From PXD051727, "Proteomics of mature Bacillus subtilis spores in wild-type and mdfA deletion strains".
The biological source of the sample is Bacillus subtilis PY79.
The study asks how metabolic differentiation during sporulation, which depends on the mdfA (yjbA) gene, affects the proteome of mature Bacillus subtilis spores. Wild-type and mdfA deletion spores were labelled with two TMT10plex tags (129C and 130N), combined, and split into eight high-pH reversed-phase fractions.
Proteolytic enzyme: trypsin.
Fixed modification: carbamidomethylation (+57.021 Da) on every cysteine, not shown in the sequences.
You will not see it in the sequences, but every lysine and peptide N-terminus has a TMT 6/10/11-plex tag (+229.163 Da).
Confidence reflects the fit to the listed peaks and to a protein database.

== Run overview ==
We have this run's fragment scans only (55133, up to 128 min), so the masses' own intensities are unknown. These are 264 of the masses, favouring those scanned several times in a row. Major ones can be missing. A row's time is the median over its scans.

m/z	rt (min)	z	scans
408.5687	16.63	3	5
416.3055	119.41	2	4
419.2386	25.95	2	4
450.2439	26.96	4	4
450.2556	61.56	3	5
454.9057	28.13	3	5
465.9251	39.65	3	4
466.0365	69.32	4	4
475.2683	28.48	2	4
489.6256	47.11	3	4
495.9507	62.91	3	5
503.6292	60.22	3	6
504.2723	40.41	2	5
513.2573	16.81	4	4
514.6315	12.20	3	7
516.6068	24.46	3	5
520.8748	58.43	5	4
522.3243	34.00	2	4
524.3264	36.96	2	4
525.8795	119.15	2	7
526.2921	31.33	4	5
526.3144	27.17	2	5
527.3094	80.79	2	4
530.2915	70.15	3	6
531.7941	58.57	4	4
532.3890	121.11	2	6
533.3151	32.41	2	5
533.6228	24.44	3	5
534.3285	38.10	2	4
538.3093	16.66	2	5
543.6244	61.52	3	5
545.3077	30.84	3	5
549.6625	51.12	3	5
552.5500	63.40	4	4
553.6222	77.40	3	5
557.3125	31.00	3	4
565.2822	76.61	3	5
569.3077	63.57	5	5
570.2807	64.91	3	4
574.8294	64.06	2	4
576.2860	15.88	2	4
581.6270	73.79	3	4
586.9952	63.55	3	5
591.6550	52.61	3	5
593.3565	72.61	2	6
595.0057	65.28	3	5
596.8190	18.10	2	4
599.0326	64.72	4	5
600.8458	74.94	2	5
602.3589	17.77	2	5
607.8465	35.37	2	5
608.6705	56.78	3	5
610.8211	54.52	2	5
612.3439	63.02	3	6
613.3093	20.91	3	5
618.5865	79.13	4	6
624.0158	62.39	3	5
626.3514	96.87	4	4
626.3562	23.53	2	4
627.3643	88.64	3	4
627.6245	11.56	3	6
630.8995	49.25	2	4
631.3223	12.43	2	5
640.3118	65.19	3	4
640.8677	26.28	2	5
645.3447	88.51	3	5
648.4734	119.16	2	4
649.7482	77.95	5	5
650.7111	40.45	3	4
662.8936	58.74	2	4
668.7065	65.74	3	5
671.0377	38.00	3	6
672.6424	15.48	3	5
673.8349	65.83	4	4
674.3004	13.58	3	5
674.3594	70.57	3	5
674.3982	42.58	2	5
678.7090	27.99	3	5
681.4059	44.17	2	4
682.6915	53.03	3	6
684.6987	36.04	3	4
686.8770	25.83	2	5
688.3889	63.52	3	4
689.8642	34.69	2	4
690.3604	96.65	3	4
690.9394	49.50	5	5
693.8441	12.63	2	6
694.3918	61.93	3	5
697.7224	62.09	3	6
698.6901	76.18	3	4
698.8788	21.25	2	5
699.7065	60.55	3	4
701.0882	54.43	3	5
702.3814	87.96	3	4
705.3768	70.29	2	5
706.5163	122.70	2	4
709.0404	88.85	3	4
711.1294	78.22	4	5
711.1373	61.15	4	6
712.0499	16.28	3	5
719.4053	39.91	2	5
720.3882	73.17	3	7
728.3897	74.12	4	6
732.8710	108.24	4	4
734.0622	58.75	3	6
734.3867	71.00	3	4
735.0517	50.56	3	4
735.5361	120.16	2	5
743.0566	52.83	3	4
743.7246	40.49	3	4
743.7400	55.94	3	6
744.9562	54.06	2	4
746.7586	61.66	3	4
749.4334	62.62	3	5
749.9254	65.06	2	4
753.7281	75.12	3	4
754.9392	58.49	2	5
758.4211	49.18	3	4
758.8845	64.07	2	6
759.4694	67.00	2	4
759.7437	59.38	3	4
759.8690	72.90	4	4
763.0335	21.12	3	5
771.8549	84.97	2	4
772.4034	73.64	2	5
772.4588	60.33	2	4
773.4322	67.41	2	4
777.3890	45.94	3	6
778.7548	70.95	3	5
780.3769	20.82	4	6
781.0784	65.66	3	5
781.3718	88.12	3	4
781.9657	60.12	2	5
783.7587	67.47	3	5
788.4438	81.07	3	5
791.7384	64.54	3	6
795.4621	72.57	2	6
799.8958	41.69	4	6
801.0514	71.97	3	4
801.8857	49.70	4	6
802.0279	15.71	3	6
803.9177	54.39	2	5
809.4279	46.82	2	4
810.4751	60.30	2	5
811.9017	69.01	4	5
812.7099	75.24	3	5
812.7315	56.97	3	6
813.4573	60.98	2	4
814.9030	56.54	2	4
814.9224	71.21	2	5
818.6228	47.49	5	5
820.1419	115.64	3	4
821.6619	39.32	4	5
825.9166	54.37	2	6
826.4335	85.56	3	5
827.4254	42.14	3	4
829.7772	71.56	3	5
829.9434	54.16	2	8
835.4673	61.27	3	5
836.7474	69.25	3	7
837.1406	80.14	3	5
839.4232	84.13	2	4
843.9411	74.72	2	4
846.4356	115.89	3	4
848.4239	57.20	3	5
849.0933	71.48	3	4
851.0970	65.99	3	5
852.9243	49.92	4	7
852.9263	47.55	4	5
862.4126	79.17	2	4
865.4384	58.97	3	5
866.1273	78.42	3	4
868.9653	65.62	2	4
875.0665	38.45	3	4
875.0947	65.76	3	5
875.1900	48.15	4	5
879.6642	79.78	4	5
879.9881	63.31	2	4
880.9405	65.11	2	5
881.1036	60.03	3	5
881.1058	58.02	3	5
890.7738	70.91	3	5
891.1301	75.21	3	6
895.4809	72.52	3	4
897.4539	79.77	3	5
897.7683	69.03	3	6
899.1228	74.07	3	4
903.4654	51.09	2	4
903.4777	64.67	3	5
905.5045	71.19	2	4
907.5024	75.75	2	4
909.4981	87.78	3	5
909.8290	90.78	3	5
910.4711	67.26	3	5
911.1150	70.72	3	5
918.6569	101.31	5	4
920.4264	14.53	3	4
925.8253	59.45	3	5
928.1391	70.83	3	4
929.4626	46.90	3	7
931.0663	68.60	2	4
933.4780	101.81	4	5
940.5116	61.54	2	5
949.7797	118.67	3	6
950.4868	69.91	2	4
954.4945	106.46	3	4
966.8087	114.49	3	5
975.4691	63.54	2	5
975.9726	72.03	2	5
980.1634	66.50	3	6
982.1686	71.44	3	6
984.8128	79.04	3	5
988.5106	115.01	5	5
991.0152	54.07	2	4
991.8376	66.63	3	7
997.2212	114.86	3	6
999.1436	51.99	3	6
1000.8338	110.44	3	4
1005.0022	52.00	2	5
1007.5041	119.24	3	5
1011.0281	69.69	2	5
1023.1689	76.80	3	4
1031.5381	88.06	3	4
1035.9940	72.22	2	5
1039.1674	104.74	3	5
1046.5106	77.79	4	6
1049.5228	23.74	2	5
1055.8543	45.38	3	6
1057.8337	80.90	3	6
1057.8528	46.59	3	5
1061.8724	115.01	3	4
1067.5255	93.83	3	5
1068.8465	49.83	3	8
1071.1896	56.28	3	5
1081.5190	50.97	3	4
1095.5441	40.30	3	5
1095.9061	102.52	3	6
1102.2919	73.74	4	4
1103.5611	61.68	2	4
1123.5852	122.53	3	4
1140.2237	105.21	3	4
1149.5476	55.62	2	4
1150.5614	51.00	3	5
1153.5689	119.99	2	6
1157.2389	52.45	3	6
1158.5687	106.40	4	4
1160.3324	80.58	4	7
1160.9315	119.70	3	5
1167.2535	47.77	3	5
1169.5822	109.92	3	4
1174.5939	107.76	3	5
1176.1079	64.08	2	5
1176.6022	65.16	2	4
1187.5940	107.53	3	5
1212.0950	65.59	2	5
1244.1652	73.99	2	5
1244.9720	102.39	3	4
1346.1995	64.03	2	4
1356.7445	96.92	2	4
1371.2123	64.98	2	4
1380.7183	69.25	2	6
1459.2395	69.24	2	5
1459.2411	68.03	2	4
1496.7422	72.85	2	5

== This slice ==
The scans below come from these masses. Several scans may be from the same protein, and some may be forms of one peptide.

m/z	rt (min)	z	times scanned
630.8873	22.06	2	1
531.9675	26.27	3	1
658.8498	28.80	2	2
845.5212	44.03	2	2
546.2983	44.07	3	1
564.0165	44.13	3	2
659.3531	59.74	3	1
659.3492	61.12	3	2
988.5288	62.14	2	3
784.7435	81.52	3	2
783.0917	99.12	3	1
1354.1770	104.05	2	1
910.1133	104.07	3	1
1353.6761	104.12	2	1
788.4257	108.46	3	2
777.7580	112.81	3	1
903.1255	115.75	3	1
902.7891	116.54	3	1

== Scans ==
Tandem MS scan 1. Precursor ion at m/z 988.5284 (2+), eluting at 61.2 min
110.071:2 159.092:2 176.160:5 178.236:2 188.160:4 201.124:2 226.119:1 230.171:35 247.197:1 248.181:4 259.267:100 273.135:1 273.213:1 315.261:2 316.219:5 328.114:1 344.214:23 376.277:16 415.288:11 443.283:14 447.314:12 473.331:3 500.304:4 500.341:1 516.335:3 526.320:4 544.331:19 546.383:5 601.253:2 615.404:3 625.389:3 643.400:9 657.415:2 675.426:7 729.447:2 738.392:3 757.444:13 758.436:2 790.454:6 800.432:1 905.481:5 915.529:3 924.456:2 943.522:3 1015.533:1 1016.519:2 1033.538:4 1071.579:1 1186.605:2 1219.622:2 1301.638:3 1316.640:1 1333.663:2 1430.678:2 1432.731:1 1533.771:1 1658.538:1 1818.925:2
Likeliest peptide: NVTVNWQDDEVAK, 0.99
Peaks accounted for: intact tag 230.171 | b_1 344.214 | b_3 544.331 | y_1 376.277 | b_2 443.283 | b_5 757.444 | y_2 447.314 | a_2 415.288 | b_4 643.400 | y_4 675.426 | y_5 790.454 | y_6 905.481 | y_3 546.383 | a_1 316.219 | y_7 1033.538 | b_3-H2O 526.320 | b_6 943.522 | b_4-H2O 625.389 | a_6 915.529 | a_4 615.404 | b_9 1301.638 | a_3 516.335 | y_9 1333.663 | imm W 159.092 | b_10 1430.678 | y_7-NH3 1016.519 | a_5 729.447 | y_8 1219.622 | b_8 1186.605 | y_4-H2O 657.415 | internal VT 201.124 | y_7-H2O 1015.533 | y_10 1432.731 | y_11 1533.771 | y_9-NH3 1316.640 | b_7 1071.579

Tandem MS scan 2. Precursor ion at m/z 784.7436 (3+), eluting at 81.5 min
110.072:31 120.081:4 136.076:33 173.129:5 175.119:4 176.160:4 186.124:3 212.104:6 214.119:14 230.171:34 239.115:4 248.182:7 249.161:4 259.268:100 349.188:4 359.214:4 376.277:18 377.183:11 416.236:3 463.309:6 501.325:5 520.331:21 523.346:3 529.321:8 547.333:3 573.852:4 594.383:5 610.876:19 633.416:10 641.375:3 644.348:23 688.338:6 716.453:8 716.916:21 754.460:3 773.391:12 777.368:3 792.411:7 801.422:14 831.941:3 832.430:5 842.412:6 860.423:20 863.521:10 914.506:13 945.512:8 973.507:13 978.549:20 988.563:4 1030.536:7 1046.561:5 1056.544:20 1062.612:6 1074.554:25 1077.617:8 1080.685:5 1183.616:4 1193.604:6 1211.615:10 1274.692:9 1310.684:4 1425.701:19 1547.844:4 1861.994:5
Likeliest peptide: EGLN(deam)ESITHVDFM(ox)IGSK, 0.99
Peaks accounted for: intact tag 230.171 | imm H 110.072 | b_8 1074.554 | b_4 644.348 | y_3 520.331 | b_6 860.423 | b_8-H2O 1056.544 | y_7-CH4SO 978.549 | b_11 1425.701 | y_1 376.277 | b_7 973.507 | b_5 773.391 | y_4 633.416 | y_6-CH4SO 863.521 | b_9 1211.615 | b_3 529.321 | y_5-CH4SO 716.453 | y_8-CH4SO 1077.617 | a_7 945.512 | b_6-H2O 842.412 | y_2 463.309 | b_9-H2O 1193.604 | a_6 832.430 | a_3 501.325 | a_8 1046.561 | b_1 359.214 | a_9 1183.616 | imm F 120.081 | b_10 1310.684 | b_2 416.236

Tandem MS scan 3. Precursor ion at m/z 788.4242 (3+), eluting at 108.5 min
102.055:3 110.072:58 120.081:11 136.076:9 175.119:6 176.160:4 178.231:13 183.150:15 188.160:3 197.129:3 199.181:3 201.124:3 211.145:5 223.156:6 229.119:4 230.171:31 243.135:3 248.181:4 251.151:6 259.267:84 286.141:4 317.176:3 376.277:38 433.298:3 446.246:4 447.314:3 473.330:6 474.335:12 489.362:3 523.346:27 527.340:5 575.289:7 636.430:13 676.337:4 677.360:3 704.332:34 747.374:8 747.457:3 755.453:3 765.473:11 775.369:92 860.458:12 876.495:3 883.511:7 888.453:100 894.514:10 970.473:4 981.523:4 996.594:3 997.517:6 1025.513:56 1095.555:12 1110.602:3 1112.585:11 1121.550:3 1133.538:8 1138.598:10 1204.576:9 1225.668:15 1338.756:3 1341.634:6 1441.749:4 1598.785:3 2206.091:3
Likeliest peptide: SEEEAIHLLW(diox)EEIFK, 0.90
Peaks accounted for: b_6 888.453 | b_5 775.369 | imm H 110.072 | b_7 1025.513 | y_1 376.277 | b_4 704.332 | intact tag 230.171 | y_2 523.346 | y_7 1225.668 | y_3 636.430 | y_6-NH3 1095.555 | a_6 860.458 | y_4 765.473 | y_6 1112.585 | imm F 120.081 | b_8 1138.598 | y_5 894.514 | a_5 747.374 | b_3 575.289 | internal IH 251.151 | a_7 997.517 | internal IH-CO 223.156 | a_4 676.337 | b_2 446.246 | b_11 1598.785 | y_4-H2O 747.457 | imm E 102.055 | y_8 1338.756 | a_8 1110.602 | internal EI 243.135

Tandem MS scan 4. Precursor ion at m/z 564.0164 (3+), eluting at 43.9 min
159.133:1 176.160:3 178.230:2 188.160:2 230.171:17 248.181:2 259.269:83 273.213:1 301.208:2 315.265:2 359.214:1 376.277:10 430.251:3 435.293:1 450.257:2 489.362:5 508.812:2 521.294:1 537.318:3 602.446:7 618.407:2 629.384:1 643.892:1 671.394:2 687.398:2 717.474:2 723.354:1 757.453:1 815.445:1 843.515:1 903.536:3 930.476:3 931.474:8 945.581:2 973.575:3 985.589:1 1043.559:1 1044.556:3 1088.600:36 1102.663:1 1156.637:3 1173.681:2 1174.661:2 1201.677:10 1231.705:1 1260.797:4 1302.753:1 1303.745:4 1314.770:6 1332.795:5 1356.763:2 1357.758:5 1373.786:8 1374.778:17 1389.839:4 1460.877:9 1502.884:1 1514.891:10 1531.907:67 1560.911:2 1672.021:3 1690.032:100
Likeliest peptide: AEKGEDILK, 0.99
Peaks accounted for: precursor 1690.032 | b_6 1088.600 | intact tag 230.171 | b_7 1201.677 | y_1 376.277 | y_3 602.446 | b_8 1314.770 | y_2 489.362 | y_7 1260.797 | y_8 1389.839 | y_6 903.536 | b_5 973.575 | b_2 430.251 | y_4 717.474 | a_5 945.581 | b_1 301.208 | a_1 273.213

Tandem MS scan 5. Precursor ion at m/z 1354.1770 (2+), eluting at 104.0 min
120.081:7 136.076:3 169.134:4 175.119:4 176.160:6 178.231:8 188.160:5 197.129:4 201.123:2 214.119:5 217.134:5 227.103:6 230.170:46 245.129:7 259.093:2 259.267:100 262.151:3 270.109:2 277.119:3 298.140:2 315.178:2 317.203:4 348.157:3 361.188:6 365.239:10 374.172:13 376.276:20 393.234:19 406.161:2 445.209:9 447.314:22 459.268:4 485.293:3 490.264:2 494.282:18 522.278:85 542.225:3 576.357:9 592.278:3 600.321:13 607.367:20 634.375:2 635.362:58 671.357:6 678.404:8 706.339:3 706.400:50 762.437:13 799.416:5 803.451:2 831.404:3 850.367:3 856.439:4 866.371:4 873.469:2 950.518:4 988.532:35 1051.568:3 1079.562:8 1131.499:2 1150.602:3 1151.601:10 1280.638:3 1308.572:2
Likeliest peptide: YELAPFEAFEEYPEWEAK with an M+1 precursor, 0.99
Peaks accounted for: b_2 522.278 | b_3 635.362 | b_4 706.400 | intact tag 230.170 | y_6 988.532 | y_2 447.314 | a_3 607.367 | y_1 376.276 | b_1 393.234 | a_2 494.282 | internal PFE 374.172 | y_4 762.437 | a_1 365.239 | y_7 1151.601 | y_3 576.357 | internal APFE 445.209 | a_4 678.404 | b_7 1079.562 | internal PF 245.129 | imm F 120.081 | internal PE 227.103 | internal PF-CO 217.134 | b_6 950.518 | a_7 1051.568 | y_8 1280.638 | b_8 1150.602 | internal PFEAF 592.278 | internal PEWE 542.225 | internal FEA 348.157 | imm Y 136.076 | internal FE 277.119 | internal FEE 406.161 | internal EE 259.093 | b_5 803.451 | y_5-H2O 873.469

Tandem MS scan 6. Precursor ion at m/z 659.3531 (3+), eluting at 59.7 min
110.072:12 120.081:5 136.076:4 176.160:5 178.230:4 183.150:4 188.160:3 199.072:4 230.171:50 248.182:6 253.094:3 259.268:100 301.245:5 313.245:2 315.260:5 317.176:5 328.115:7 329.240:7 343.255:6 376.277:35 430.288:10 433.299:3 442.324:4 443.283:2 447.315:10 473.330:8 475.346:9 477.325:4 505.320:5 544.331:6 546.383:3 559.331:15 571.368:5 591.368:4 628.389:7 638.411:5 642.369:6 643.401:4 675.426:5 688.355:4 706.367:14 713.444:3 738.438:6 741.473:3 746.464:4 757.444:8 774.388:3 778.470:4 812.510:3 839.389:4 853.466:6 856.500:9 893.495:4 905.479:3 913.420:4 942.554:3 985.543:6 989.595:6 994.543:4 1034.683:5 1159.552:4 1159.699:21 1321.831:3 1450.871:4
Same neutral mass as scan 1, in a different charge state. Recurring here: that scan's b_3, b_4, b_5, y_1, y_2, y_3, y_4 and y_6.
Likeliest peptide: NVTVNWQDDEVAK, 0.95
Peaks accounted for: intact tag 230.171 | y_1 376.277 | y_2-NH3 430.288 | y_2 447.315 | b_5 757.444 | b_3 544.331 | y_4 675.426 | b_4 643.401 | y_3 546.383 | y_6 905.479 | b_2 443.283
Further peaks fit a co-eluting peptide: LSPTIDEHDFNTK, 3+, precursor 659.02. Ions: y_2 477.325 | y_3 591.368 | b_4 628.389 | y_4 738.438 | b_5 741.473 | y_5 853.466 | b_6 856.500 | b_7 985.543

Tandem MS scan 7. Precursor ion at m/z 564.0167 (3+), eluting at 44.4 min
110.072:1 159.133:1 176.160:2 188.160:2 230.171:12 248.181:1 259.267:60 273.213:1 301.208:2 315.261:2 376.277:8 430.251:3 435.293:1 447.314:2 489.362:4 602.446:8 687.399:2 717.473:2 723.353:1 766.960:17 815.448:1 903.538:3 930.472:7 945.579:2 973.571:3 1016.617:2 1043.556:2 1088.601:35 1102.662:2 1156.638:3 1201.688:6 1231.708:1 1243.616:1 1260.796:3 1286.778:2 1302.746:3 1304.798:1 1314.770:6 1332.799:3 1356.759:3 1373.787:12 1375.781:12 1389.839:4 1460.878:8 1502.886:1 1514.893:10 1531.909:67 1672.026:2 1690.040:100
The same precursor as scan 4. Recurring here: scan 4's b_8, y_1, y_2, y_3, y_4, y_6, y_7 and y_8.
Likeliest peptide: AEKGEDILK, 0.99
Peaks accounted for: precursor 1690.040 | b_6 1088.601 | intact tag 230.171 | y_1 376.277 | y_3 602.446 | b_7 1201.688 | b_8 1314.770 | y_2 489.362 | y_8 1389.839 | y_7 1260.796 | b_5 973.571 | y_6 903.538 | b_2 430.251 | y_4 717.473 | a_5 945.579 | a_8 1286.778 | b_1 301.208 | a_1 273.213

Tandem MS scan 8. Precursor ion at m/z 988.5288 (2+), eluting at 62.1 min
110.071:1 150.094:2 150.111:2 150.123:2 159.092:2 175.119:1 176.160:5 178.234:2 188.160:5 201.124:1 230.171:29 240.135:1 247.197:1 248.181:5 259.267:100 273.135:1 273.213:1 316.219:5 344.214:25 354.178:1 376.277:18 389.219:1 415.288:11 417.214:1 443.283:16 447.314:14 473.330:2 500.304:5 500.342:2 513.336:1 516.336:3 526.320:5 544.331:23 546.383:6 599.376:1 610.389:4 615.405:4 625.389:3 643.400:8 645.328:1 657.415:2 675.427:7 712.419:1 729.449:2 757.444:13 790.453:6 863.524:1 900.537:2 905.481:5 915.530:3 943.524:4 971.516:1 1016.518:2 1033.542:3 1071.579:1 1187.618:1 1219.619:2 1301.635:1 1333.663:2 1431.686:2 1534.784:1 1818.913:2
The same precursor as scan 1. Shared peaks include that scan's y_2, y_3, y_4, y_5, y_6, y_7, y_8 and y_9.
Likeliest peptide: NVTVNWQDDEVAK, 0.99
Peaks accounted for: intact tag 230.171 | b_1 344.214 | b_3 544.331 | y_1 376.277 | b_2 443.283 | y_2 447.314 | b_5 757.444 | a_2 415.288 | b_4 643.400 | y_4 675.427 | y_5 790.453 | y_3 546.383 | a_1 316.219 | b_3-H2O 526.320 | y_6 905.481 | b_6 943.524 | a_4 615.405 | b_4-H2O 625.389 | a_6 915.530 | a_3 516.336 | y_7 1033.542 | a_5 729.449 | y_8 1219.619 | y_7-NH3 1016.518 | imm W 159.092 | y_4-H2O 657.415 | y_9 1333.663 | b_9 1301.635 | b_7 1071.579 | internal VT 201.124

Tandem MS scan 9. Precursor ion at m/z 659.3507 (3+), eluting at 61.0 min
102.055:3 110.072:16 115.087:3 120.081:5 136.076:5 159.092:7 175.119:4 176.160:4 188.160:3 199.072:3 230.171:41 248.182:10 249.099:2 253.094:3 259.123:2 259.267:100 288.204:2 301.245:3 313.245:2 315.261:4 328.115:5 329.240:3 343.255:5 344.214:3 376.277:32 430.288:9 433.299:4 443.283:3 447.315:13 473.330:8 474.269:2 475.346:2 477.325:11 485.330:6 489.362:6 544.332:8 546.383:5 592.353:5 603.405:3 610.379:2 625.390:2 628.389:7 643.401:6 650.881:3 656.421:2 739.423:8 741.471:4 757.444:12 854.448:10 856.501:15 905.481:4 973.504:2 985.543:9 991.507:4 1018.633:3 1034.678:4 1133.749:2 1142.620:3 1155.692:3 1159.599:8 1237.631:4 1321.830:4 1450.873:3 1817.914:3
The same precursor as scan 6. Recurring here: scan 6's b_2, b_3, b_4, b_5, y_1, y_2, y_3 and y_6.
Likeliest peptide: NVTVNWQDDEVAK, 0.90
Peaks accounted for: intact tag 230.171 | y_1 376.277 | y_2 447.315 | b_5 757.444 | y_2-NH3 430.288 | b_3 544.332 | imm W 159.092 | b_4 643.401 | y_3 546.383 | y_6 905.481 | b_2 443.283 | b_1 344.214 | imm E 102.055 | b_4-H2O 625.390

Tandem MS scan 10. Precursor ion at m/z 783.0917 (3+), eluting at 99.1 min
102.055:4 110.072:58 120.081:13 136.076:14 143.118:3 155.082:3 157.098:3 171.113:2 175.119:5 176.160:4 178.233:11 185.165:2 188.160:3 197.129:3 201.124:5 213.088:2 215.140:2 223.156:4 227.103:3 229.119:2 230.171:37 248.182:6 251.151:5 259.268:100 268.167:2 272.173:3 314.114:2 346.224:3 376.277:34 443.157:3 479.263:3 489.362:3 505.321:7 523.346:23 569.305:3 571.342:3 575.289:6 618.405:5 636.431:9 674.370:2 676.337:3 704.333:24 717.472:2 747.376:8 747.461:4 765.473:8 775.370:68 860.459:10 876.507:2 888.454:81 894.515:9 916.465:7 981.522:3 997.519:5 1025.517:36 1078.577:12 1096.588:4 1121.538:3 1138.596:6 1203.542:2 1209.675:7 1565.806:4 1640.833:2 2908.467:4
Relative to scan 3, the neutral mass is about 16.00 Da lighter. Shared peaks include scan 3's b_6, b_7, b_8, y_1, y_2, y_3, y_4 and y_5. Shifted by that mass: that scan's y_6 to 1096.588, y_7 to 1209.675.
Likeliest peptide: SEEEAIHLLW(ox)EEIFK, 0.90
Peaks accounted for: b_6 888.454 | b_5 775.370 | imm H 110.072 | intact tag 230.171 | b_7 1025.517 | y_1 376.277 | b_4 704.333 | y_2 523.346 | imm F 120.081 | y_6-H2O 1078.577 | a_6 860.459 | y_5 894.515 | y_3 636.431 | a_5 747.376 | y_4 765.473 | y_7 1209.675 | b_3 575.289 | b_8 1138.596 | a_7 997.519 | internal IH 251.151 | internal IH-CO 223.156 | imm E 102.055 | y_6 1096.588 | y_4-H2O 747.461 | a_4 676.337 | y_5-H2O 876.507

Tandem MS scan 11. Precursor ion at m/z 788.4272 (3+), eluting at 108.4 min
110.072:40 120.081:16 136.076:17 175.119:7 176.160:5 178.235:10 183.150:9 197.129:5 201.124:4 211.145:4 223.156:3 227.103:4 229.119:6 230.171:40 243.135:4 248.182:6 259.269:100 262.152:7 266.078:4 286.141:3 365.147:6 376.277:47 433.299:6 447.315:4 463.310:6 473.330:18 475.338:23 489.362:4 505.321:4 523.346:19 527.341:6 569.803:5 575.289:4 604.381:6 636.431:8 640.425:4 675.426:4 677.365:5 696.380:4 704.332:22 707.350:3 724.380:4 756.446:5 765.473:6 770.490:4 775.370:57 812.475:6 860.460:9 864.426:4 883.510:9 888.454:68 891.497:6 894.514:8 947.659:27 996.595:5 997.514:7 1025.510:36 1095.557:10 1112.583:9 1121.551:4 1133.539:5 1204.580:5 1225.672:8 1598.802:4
The same precursor as scan 3 and at about the same time. Shared peaks include scan 3's b_11, y_1, y_2, y_3, y_4, y_5, y_6 and y_7.
Likeliest peptide: SEEEAIHLLW(diox)EEIFK, 0.90
Peaks accounted for: b_6 888.454 | b_5 775.370 | y_1 376.277 | imm H 110.072 | intact tag 230.171 | b_7 1025.510 | b_4 704.332 | y_2 523.346 | imm F 120.081 | y_6-NH3 1095.557 | y_6 1112.583 | a_6 860.460 | y_5 894.514 | y_3 636.431 | y_7 1225.672 | a_7 997.514 | y_4 765.473 | b_8^2 569.803 | b_3 575.289 | b_12^2 864.426 | b_11 1598.802 | internal EI 243.135

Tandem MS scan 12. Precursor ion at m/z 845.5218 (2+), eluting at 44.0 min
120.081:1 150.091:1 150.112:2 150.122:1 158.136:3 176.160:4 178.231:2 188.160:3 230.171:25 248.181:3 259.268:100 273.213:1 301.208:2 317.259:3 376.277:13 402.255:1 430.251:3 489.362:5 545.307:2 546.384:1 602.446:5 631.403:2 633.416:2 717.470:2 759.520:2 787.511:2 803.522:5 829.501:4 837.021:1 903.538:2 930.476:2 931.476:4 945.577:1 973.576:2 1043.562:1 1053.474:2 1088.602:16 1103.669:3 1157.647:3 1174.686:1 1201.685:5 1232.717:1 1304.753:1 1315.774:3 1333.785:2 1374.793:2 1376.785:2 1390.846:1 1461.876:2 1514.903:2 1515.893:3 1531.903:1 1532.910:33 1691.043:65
Same neutral mass as scan 7, at another charge and at about the same time. Recurring here: that scan's b_5, b_6, b_7, y_1, y_2, y_3, y_4 and y_6.
Likeliest peptide: AEKGEDILK, 0.99
Peaks accounted for: intact tag 230.171 | b_6 1088.602 | y_1 376.277 | y_3 602.446 | y_2 489.362 | b_7 1201.685 | b_2 430.251 | b_3 787.511 | y_6 903.538 | b_1 301.208 | a_3 759.520 | b_5 973.576 | y_4 717.470 | a_2 402.255 | a_1 273.213 | a_5 945.577

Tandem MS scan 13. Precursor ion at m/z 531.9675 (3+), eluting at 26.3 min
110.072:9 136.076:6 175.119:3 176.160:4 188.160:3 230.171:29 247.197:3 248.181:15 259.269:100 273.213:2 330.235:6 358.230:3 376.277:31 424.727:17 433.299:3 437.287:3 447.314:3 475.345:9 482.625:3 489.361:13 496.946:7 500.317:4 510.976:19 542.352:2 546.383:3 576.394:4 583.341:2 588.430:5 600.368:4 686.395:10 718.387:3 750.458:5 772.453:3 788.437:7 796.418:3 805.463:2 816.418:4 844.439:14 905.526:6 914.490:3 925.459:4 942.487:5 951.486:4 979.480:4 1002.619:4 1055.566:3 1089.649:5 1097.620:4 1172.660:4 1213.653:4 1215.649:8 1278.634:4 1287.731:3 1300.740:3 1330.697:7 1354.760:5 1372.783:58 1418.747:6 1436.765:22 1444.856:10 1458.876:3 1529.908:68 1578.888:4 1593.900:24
Likeliest peptide: QM(ox)SREELVK, 0.90
Peaks accounted for: y_1 376.277 | intact tag 230.171 | precursor 1593.900 | y_2 475.345 | a_1 330.235 | y_7 1089.649 | y_3 588.430 | b_6-CH4SO 942.487 | y_6 1002.619 | b_7-CH4SO 1055.566 | b_1 358.230

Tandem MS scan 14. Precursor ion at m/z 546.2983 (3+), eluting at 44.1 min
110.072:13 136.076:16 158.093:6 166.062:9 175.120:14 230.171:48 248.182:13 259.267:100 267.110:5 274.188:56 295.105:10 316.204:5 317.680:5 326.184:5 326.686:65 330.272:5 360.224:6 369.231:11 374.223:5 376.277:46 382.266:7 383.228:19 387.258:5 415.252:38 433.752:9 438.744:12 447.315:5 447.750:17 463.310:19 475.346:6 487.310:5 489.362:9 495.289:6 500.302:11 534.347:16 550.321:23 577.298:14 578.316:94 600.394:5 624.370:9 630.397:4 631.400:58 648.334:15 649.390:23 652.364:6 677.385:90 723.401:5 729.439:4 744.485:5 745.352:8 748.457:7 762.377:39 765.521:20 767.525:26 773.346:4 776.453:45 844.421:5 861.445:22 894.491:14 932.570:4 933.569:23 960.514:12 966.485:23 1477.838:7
Likeliest peptide: GQYVVVNASTDVR, 0.99
Peaks accounted for: b_3 578.316 | b_4 677.385 | y_2 274.188 | intact tag 230.171 | b_5 776.453 | y_7 762.377 | b_2 415.252 | a_3 550.321 | a_4 649.390 | y_8 861.445 | imm Y 136.076 | y_6 648.334 | y_5 577.298 | y_1 175.120 | y_9 960.514 | y_7-NH3 745.352 | a_5 748.457 | y_1-NH3 158.093 | y_8-NH3 844.421 | a_2 387.258

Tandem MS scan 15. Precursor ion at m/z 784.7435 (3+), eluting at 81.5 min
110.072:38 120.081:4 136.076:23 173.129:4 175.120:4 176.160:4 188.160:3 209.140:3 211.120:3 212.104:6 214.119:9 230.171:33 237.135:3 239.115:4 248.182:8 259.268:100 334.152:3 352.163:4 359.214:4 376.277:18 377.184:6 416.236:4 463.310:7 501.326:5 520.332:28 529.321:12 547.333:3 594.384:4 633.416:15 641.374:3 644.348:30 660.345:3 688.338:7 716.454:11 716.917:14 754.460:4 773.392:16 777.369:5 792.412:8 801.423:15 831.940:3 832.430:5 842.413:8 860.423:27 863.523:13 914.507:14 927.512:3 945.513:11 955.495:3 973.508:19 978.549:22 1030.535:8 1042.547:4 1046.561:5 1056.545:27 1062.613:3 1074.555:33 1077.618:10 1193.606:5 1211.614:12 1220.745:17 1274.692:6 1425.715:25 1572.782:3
Same precursor as scan 2 and at about the same time. Recurring here: that scan's b_7, b_8, b_9, b_11, y_1, y_2, y_3 and y_4.
Likeliest peptide: EGLN(deam)ESITHVDFM(ox)IGSK, 0.99
Peaks accounted for: imm H 110.072 | b_8 1074.555 | intact tag 230.171 | b_4 644.348 | y_3 520.332 | b_8-H2O 1056.545 | b_6 860.423 | b_11 1425.715 | y_7-CH4SO 978.549 | b_7 973.508 | y_1 376.277 | b_5 773.392 | y_4 633.416 | y_6-CH4SO 863.523 | b_9 1211.614 | b_3 529.321 | y_5-CH4SO 716.454 | a_7 945.513 | y_8-CH4SO 1077.618 | b_6-H2O 842.413 | y_2 463.310 | b_9-H2O 1193.606 | a_8 1046.561 | a_6 832.430 | a_3 501.326 | b_1 359.214 | internal TH 239.115 | b_2 416.236 | internal HVD 352.163 | imm F 120.081 | y_7 1042.547 | internal HV-CO 209.140 | b_12 1572.782 | internal HV 237.135 | b_7-H2O 955.495 | y_6 927.512 | internal TH-CO 211.120

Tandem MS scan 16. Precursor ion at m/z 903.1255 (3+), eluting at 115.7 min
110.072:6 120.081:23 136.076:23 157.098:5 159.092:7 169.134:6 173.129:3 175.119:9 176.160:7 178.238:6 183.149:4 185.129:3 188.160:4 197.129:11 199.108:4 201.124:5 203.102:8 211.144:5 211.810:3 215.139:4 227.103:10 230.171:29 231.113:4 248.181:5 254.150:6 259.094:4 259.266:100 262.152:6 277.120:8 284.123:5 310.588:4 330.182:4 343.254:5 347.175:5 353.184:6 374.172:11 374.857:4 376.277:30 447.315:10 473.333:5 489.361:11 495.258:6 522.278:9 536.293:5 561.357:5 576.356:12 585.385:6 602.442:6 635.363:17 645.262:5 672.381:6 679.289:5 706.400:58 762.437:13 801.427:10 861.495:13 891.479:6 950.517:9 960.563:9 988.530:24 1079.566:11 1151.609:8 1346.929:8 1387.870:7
Likeliest peptide: YELAPFEAFEEYPEWEAK with an M+1 precursor, 0.90
Peaks accounted for: b_4 706.400 | y_1 376.277 | intact tag 230.171 | y_6 988.530 | imm F 120.081 | imm Y 136.076 | b_3 635.363 | y_4 762.437 | y_3 576.356 | b_7 1079.566 | internal PFE 374.172 | y_2 447.315 | b_6 950.517 | b_2 522.278 | imm W 159.092 | y_5 891.479

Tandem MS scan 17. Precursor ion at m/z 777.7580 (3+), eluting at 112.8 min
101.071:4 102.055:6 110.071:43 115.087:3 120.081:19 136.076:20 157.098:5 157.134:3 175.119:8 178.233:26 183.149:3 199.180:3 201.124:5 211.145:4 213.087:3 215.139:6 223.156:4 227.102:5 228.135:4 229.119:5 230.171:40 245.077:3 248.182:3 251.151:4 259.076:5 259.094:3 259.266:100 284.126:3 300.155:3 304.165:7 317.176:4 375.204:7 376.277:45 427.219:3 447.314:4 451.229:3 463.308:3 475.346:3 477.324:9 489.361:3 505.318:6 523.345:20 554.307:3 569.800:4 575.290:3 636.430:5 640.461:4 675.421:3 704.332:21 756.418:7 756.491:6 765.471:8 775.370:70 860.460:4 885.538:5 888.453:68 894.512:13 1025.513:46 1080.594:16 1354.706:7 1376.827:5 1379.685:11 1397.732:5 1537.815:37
Compared with scan 10, the neutral mass is about 16.00 Da lighter. Shared peaks include that scan's b_5, b_6, b_7, y_1, y_2, y_3, y_4 and y_5. Moved by the same mass: scan 10's y_6 to 1080.594.
Likeliest peptide: SEEEAIHLLWEEIFK, 0.99
Peaks accounted for: b_5 775.370 | b_6 888.453 | b_7 1025.513 | y_1 376.277 | imm H 110.071 | intact tag 230.171 | b_4 704.332 | y_2 523.345 | imm F 120.081 | y_6 1080.594 | y_5 894.512 | y_4 765.471 | imm E 102.055 | y_3 636.430 | a_6 860.460 | internal IH 251.151 | internal IH-CO 223.156 | b_8^2 569.800 | b_3 575.290 | internal EE 259.094 | internal EAIH 451.229

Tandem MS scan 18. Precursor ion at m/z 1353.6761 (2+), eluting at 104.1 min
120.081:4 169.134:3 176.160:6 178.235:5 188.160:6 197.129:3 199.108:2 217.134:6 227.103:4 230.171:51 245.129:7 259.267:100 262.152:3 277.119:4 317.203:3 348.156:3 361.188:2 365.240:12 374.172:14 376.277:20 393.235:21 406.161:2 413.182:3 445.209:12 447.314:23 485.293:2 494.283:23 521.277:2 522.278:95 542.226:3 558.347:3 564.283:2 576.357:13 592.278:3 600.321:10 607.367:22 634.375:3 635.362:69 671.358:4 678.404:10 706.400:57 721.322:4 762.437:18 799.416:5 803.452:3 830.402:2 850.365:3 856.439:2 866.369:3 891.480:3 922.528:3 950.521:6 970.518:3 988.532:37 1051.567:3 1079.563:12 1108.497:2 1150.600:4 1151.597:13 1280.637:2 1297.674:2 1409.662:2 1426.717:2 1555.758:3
Likeliest peptide: YELAPFEAFEEYPEWEAK, 0.99
Peaks accounted for: b_2 522.278 | b_3 635.362 | b_4 706.400 | intact tag 230.171 | y_6 988.532 | y_2 447.314 | a_2 494.283 | a_3 607.367 | b_1 393.235 | y_1 376.277 | y_4 762.437 | internal PFE 374.172 | y_3 576.357 | y_7 1151.597 | a_1 365.240 | internal APFE 445.209 | b_7 1079.563 | a_4 678.404 | internal PF 245.129 | b_6 950.521 | internal PF-CO 217.134 | imm F 120.081 | b_8 1150.600 | internal PE 227.103 | internal FE 277.119 | internal PFEAFE 721.322 | internal FEA 348.156 | a_7 1051.567 | internal PFEAF 592.278 | b_5 803.452 | internal PEWE 542.226 | a_6 922.528 | y_6-H2O 970.518 | y_5 891.480 | b_11 1555.758 | internal PEW 413.182 | y_3-H2O 558.347 | y_8 1280.637 | b_9 1297.674 | internal FEE 406.161 | b_10 1426.717 | internal PE-CO 199.108

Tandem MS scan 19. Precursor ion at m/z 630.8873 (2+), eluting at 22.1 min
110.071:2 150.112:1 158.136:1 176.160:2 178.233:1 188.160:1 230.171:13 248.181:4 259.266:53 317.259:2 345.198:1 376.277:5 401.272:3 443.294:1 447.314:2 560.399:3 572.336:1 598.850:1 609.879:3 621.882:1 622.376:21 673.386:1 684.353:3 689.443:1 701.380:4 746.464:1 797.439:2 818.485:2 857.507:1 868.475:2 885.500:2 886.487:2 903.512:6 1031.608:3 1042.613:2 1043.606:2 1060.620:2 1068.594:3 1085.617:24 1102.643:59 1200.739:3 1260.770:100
Likeliest peptide: GREELAK, 0.90
Peaks accounted for: precursor 1260.770 | precursor-NH3^2 622.376 | intact tag 230.171 | y_1 376.277 | b_4 701.380 | y_3 560.399 | b_4-NH3 684.353 | y_5 818.485 | y_2 447.314 | b_6 885.500 | b_5-NH3 797.439 | b_6-NH3 868.475 | a_6 857.507 | b_2 443.294 | precursor-H2O^2 621.882 | y_4 689.443 | a_4 673.386 | b_3 572.336

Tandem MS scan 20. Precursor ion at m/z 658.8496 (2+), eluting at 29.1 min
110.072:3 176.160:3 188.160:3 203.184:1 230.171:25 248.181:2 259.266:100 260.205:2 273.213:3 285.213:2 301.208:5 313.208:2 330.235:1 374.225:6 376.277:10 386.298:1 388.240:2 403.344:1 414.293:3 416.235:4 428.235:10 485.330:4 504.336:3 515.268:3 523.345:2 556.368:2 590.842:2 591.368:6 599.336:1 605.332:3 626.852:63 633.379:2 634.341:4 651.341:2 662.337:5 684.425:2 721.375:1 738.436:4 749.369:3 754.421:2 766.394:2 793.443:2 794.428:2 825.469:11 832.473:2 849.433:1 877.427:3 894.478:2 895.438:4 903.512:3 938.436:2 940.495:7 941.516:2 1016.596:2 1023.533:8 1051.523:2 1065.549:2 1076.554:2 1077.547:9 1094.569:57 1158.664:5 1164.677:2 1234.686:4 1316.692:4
Likeliest peptide: M(ox)DSFSQK, 0.90
Peaks accounted for: precursor-CH4SO^2 626.852 | intact tag 230.171 | y_5 825.469 | b_2-CH4SO 428.235 | y_1 376.277 | y_6 940.495 | y_3 591.368 | b_4-CH4SO 662.337 | precursor 1316.692 | y_4 738.436 | b_5-CH4SO 749.369 | b_3-CH4SO 515.268 | y_2 504.336 | b_6-CH4SO 877.427
Further peaks fit a co-eluting peptide: AIAAQGAEK, 2+, precursor 658.90. Ions: b_2 414.293 | b_3 485.330 | b_4 556.368 | y_4 633.379 | b_5 684.425 | y_6 832.473 | y_7 903.512 | y_8 1016.596

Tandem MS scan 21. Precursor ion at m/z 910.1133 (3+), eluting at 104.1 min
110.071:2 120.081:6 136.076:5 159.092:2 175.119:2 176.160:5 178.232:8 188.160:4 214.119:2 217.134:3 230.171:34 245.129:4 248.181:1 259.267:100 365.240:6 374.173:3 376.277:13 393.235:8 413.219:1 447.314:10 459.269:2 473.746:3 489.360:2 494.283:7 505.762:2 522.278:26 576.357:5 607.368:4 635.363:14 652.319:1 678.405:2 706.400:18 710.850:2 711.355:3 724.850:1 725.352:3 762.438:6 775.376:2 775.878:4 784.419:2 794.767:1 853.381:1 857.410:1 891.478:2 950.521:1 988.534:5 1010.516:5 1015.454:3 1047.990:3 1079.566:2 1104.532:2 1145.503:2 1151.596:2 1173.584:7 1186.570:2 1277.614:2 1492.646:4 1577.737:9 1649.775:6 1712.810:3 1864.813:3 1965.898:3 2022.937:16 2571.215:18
Compared with scan 18, this peptide measures about 21.98 Da heavier. The peaks in common include that scan's b_7, y_1, y_2, y_3, y_4, y_5, y_6 and y_7. Moved by the same mass: scan 18's b_11 to 1577.737.
Likeliest peptide: YELAPFEAFEEYPEWEAK + a sodium ion in place of a proton (+21.982 Da) (site open), 0.90
Peaks accounted for: intact tag 230.171 | b_2 522.278 | b_4 706.400 | y_14 2022.937 | b_3 635.363 | y_1 376.277 | y_2 447.314 | b_11 1577.737 | b_1 393.235 | a_2 494.283 | a_1 365.240 | y_4 762.438 | y_11 1649.775 | imm F 120.081 | imm Y 136.076 | y_6 988.534 | y_3 576.357 | internal PF 245.129 | a_3 607.368 | internal PFE 374.173 | internal PF-CO 217.134 | y_5 891.478 | a_4 678.405 | b_7 1079.566 | y_7 1151.596 | imm W 159.092 | b_6 950.521

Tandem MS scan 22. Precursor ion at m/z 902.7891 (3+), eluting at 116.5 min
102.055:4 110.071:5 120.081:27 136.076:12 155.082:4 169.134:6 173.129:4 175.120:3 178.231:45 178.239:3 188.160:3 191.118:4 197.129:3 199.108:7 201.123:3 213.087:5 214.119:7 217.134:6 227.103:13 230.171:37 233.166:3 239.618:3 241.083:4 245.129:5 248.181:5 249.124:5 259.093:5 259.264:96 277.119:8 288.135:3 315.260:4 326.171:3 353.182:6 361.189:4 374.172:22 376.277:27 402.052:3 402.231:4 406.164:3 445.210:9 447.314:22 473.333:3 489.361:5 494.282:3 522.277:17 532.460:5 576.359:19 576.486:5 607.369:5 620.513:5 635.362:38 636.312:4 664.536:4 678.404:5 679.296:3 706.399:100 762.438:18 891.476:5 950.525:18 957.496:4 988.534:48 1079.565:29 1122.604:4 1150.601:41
Same neutral mass as scan 18, in a different charge state, but 12 min later. Recurring here: scan 18's b_7, b_8, y_1, y_2, y_3, y_4, y_5 and y_6.
Likeliest peptide: YELAPFEAFEEYPEWEAK, 0.90
Peaks accounted for: b_4 706.399 | y_6 988.534 | b_8 1150.601 | b_3 635.362 | intact tag 230.171 | b_7 1079.565 | imm F 120.081 | y_1 376.277 | y_2 447.314 | internal PFE 374.172 | y_3 576.359 | b_6 950.525 | y_4 762.438 | b_2 522.277 | internal PE 227.103 | imm Y 136.076 | internal APFE 445.210 | internal FE 277.119 | internal PE-CO 199.108 | internal PF-CO 217.134 | y_5 891.476 | internal PF 245.129 | a_3 607.369 | a_4 678.404 | internal FE-CO 249.124 | internal EE 259.093 | imm E 102.055 | a_8 1122.604 | internal EE-H2O 241.083 | a_2 494.282 | internal FEE 406.164

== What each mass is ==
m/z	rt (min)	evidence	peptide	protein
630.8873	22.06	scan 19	GREELAK	ampS
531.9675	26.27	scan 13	QM(ox)SREELVK	ampS
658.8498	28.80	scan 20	M(ox)DSFSQK	ampS
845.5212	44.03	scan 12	AEKGEDILK	ampS
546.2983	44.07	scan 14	GQYVVVNASTDVR	ampS
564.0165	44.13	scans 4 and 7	AEKGEDILK	ampS
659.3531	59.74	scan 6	NVTVNWQDDEVAK	ampS
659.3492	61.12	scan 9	NVTVNWQDDEVAK	ampS
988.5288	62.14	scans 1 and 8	NVTVNWQDDEVAK	ampS
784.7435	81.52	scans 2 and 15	EGLN(deam)ESITHVDFM(ox)IGSK	ampS
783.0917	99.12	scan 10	SEEEAIHLLW(ox)EEIFK	ampS
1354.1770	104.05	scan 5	YELAPFEAFEEYPEWEAK with an M+1 precursor	ampS
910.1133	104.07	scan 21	YELAPFEAFEEYPEWEAK + a sodium ion in place of a proton (+21.982 Da) (site open)	ampS
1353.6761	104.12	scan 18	YELAPFEAFEEYPEWEAK	ampS
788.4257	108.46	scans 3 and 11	SEEEAIHLLW(diox)EEIFK	ampS
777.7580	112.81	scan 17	SEEEAIHLLWEEIFK	ampS
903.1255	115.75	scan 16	YELAPFEAFEEYPEWEAK with an M+1 precursor	ampS
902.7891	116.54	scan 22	YELAPFEAFEEYPEWEAK	ampS

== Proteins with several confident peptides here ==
- Scans 1, 2, 3, 4, 5, 6, 7, 8, 9, 10, 11, 12, 13, 14, 15, 16, 17, 18, 19, 20, 21 and 22: 9 peptides of Aminopeptidase AmpS (ampS, P39762). These scans cover residues 1-7, 25-37, 54-66, 69-93, 161-175, 294-302 and 361-386 of its 410 residues.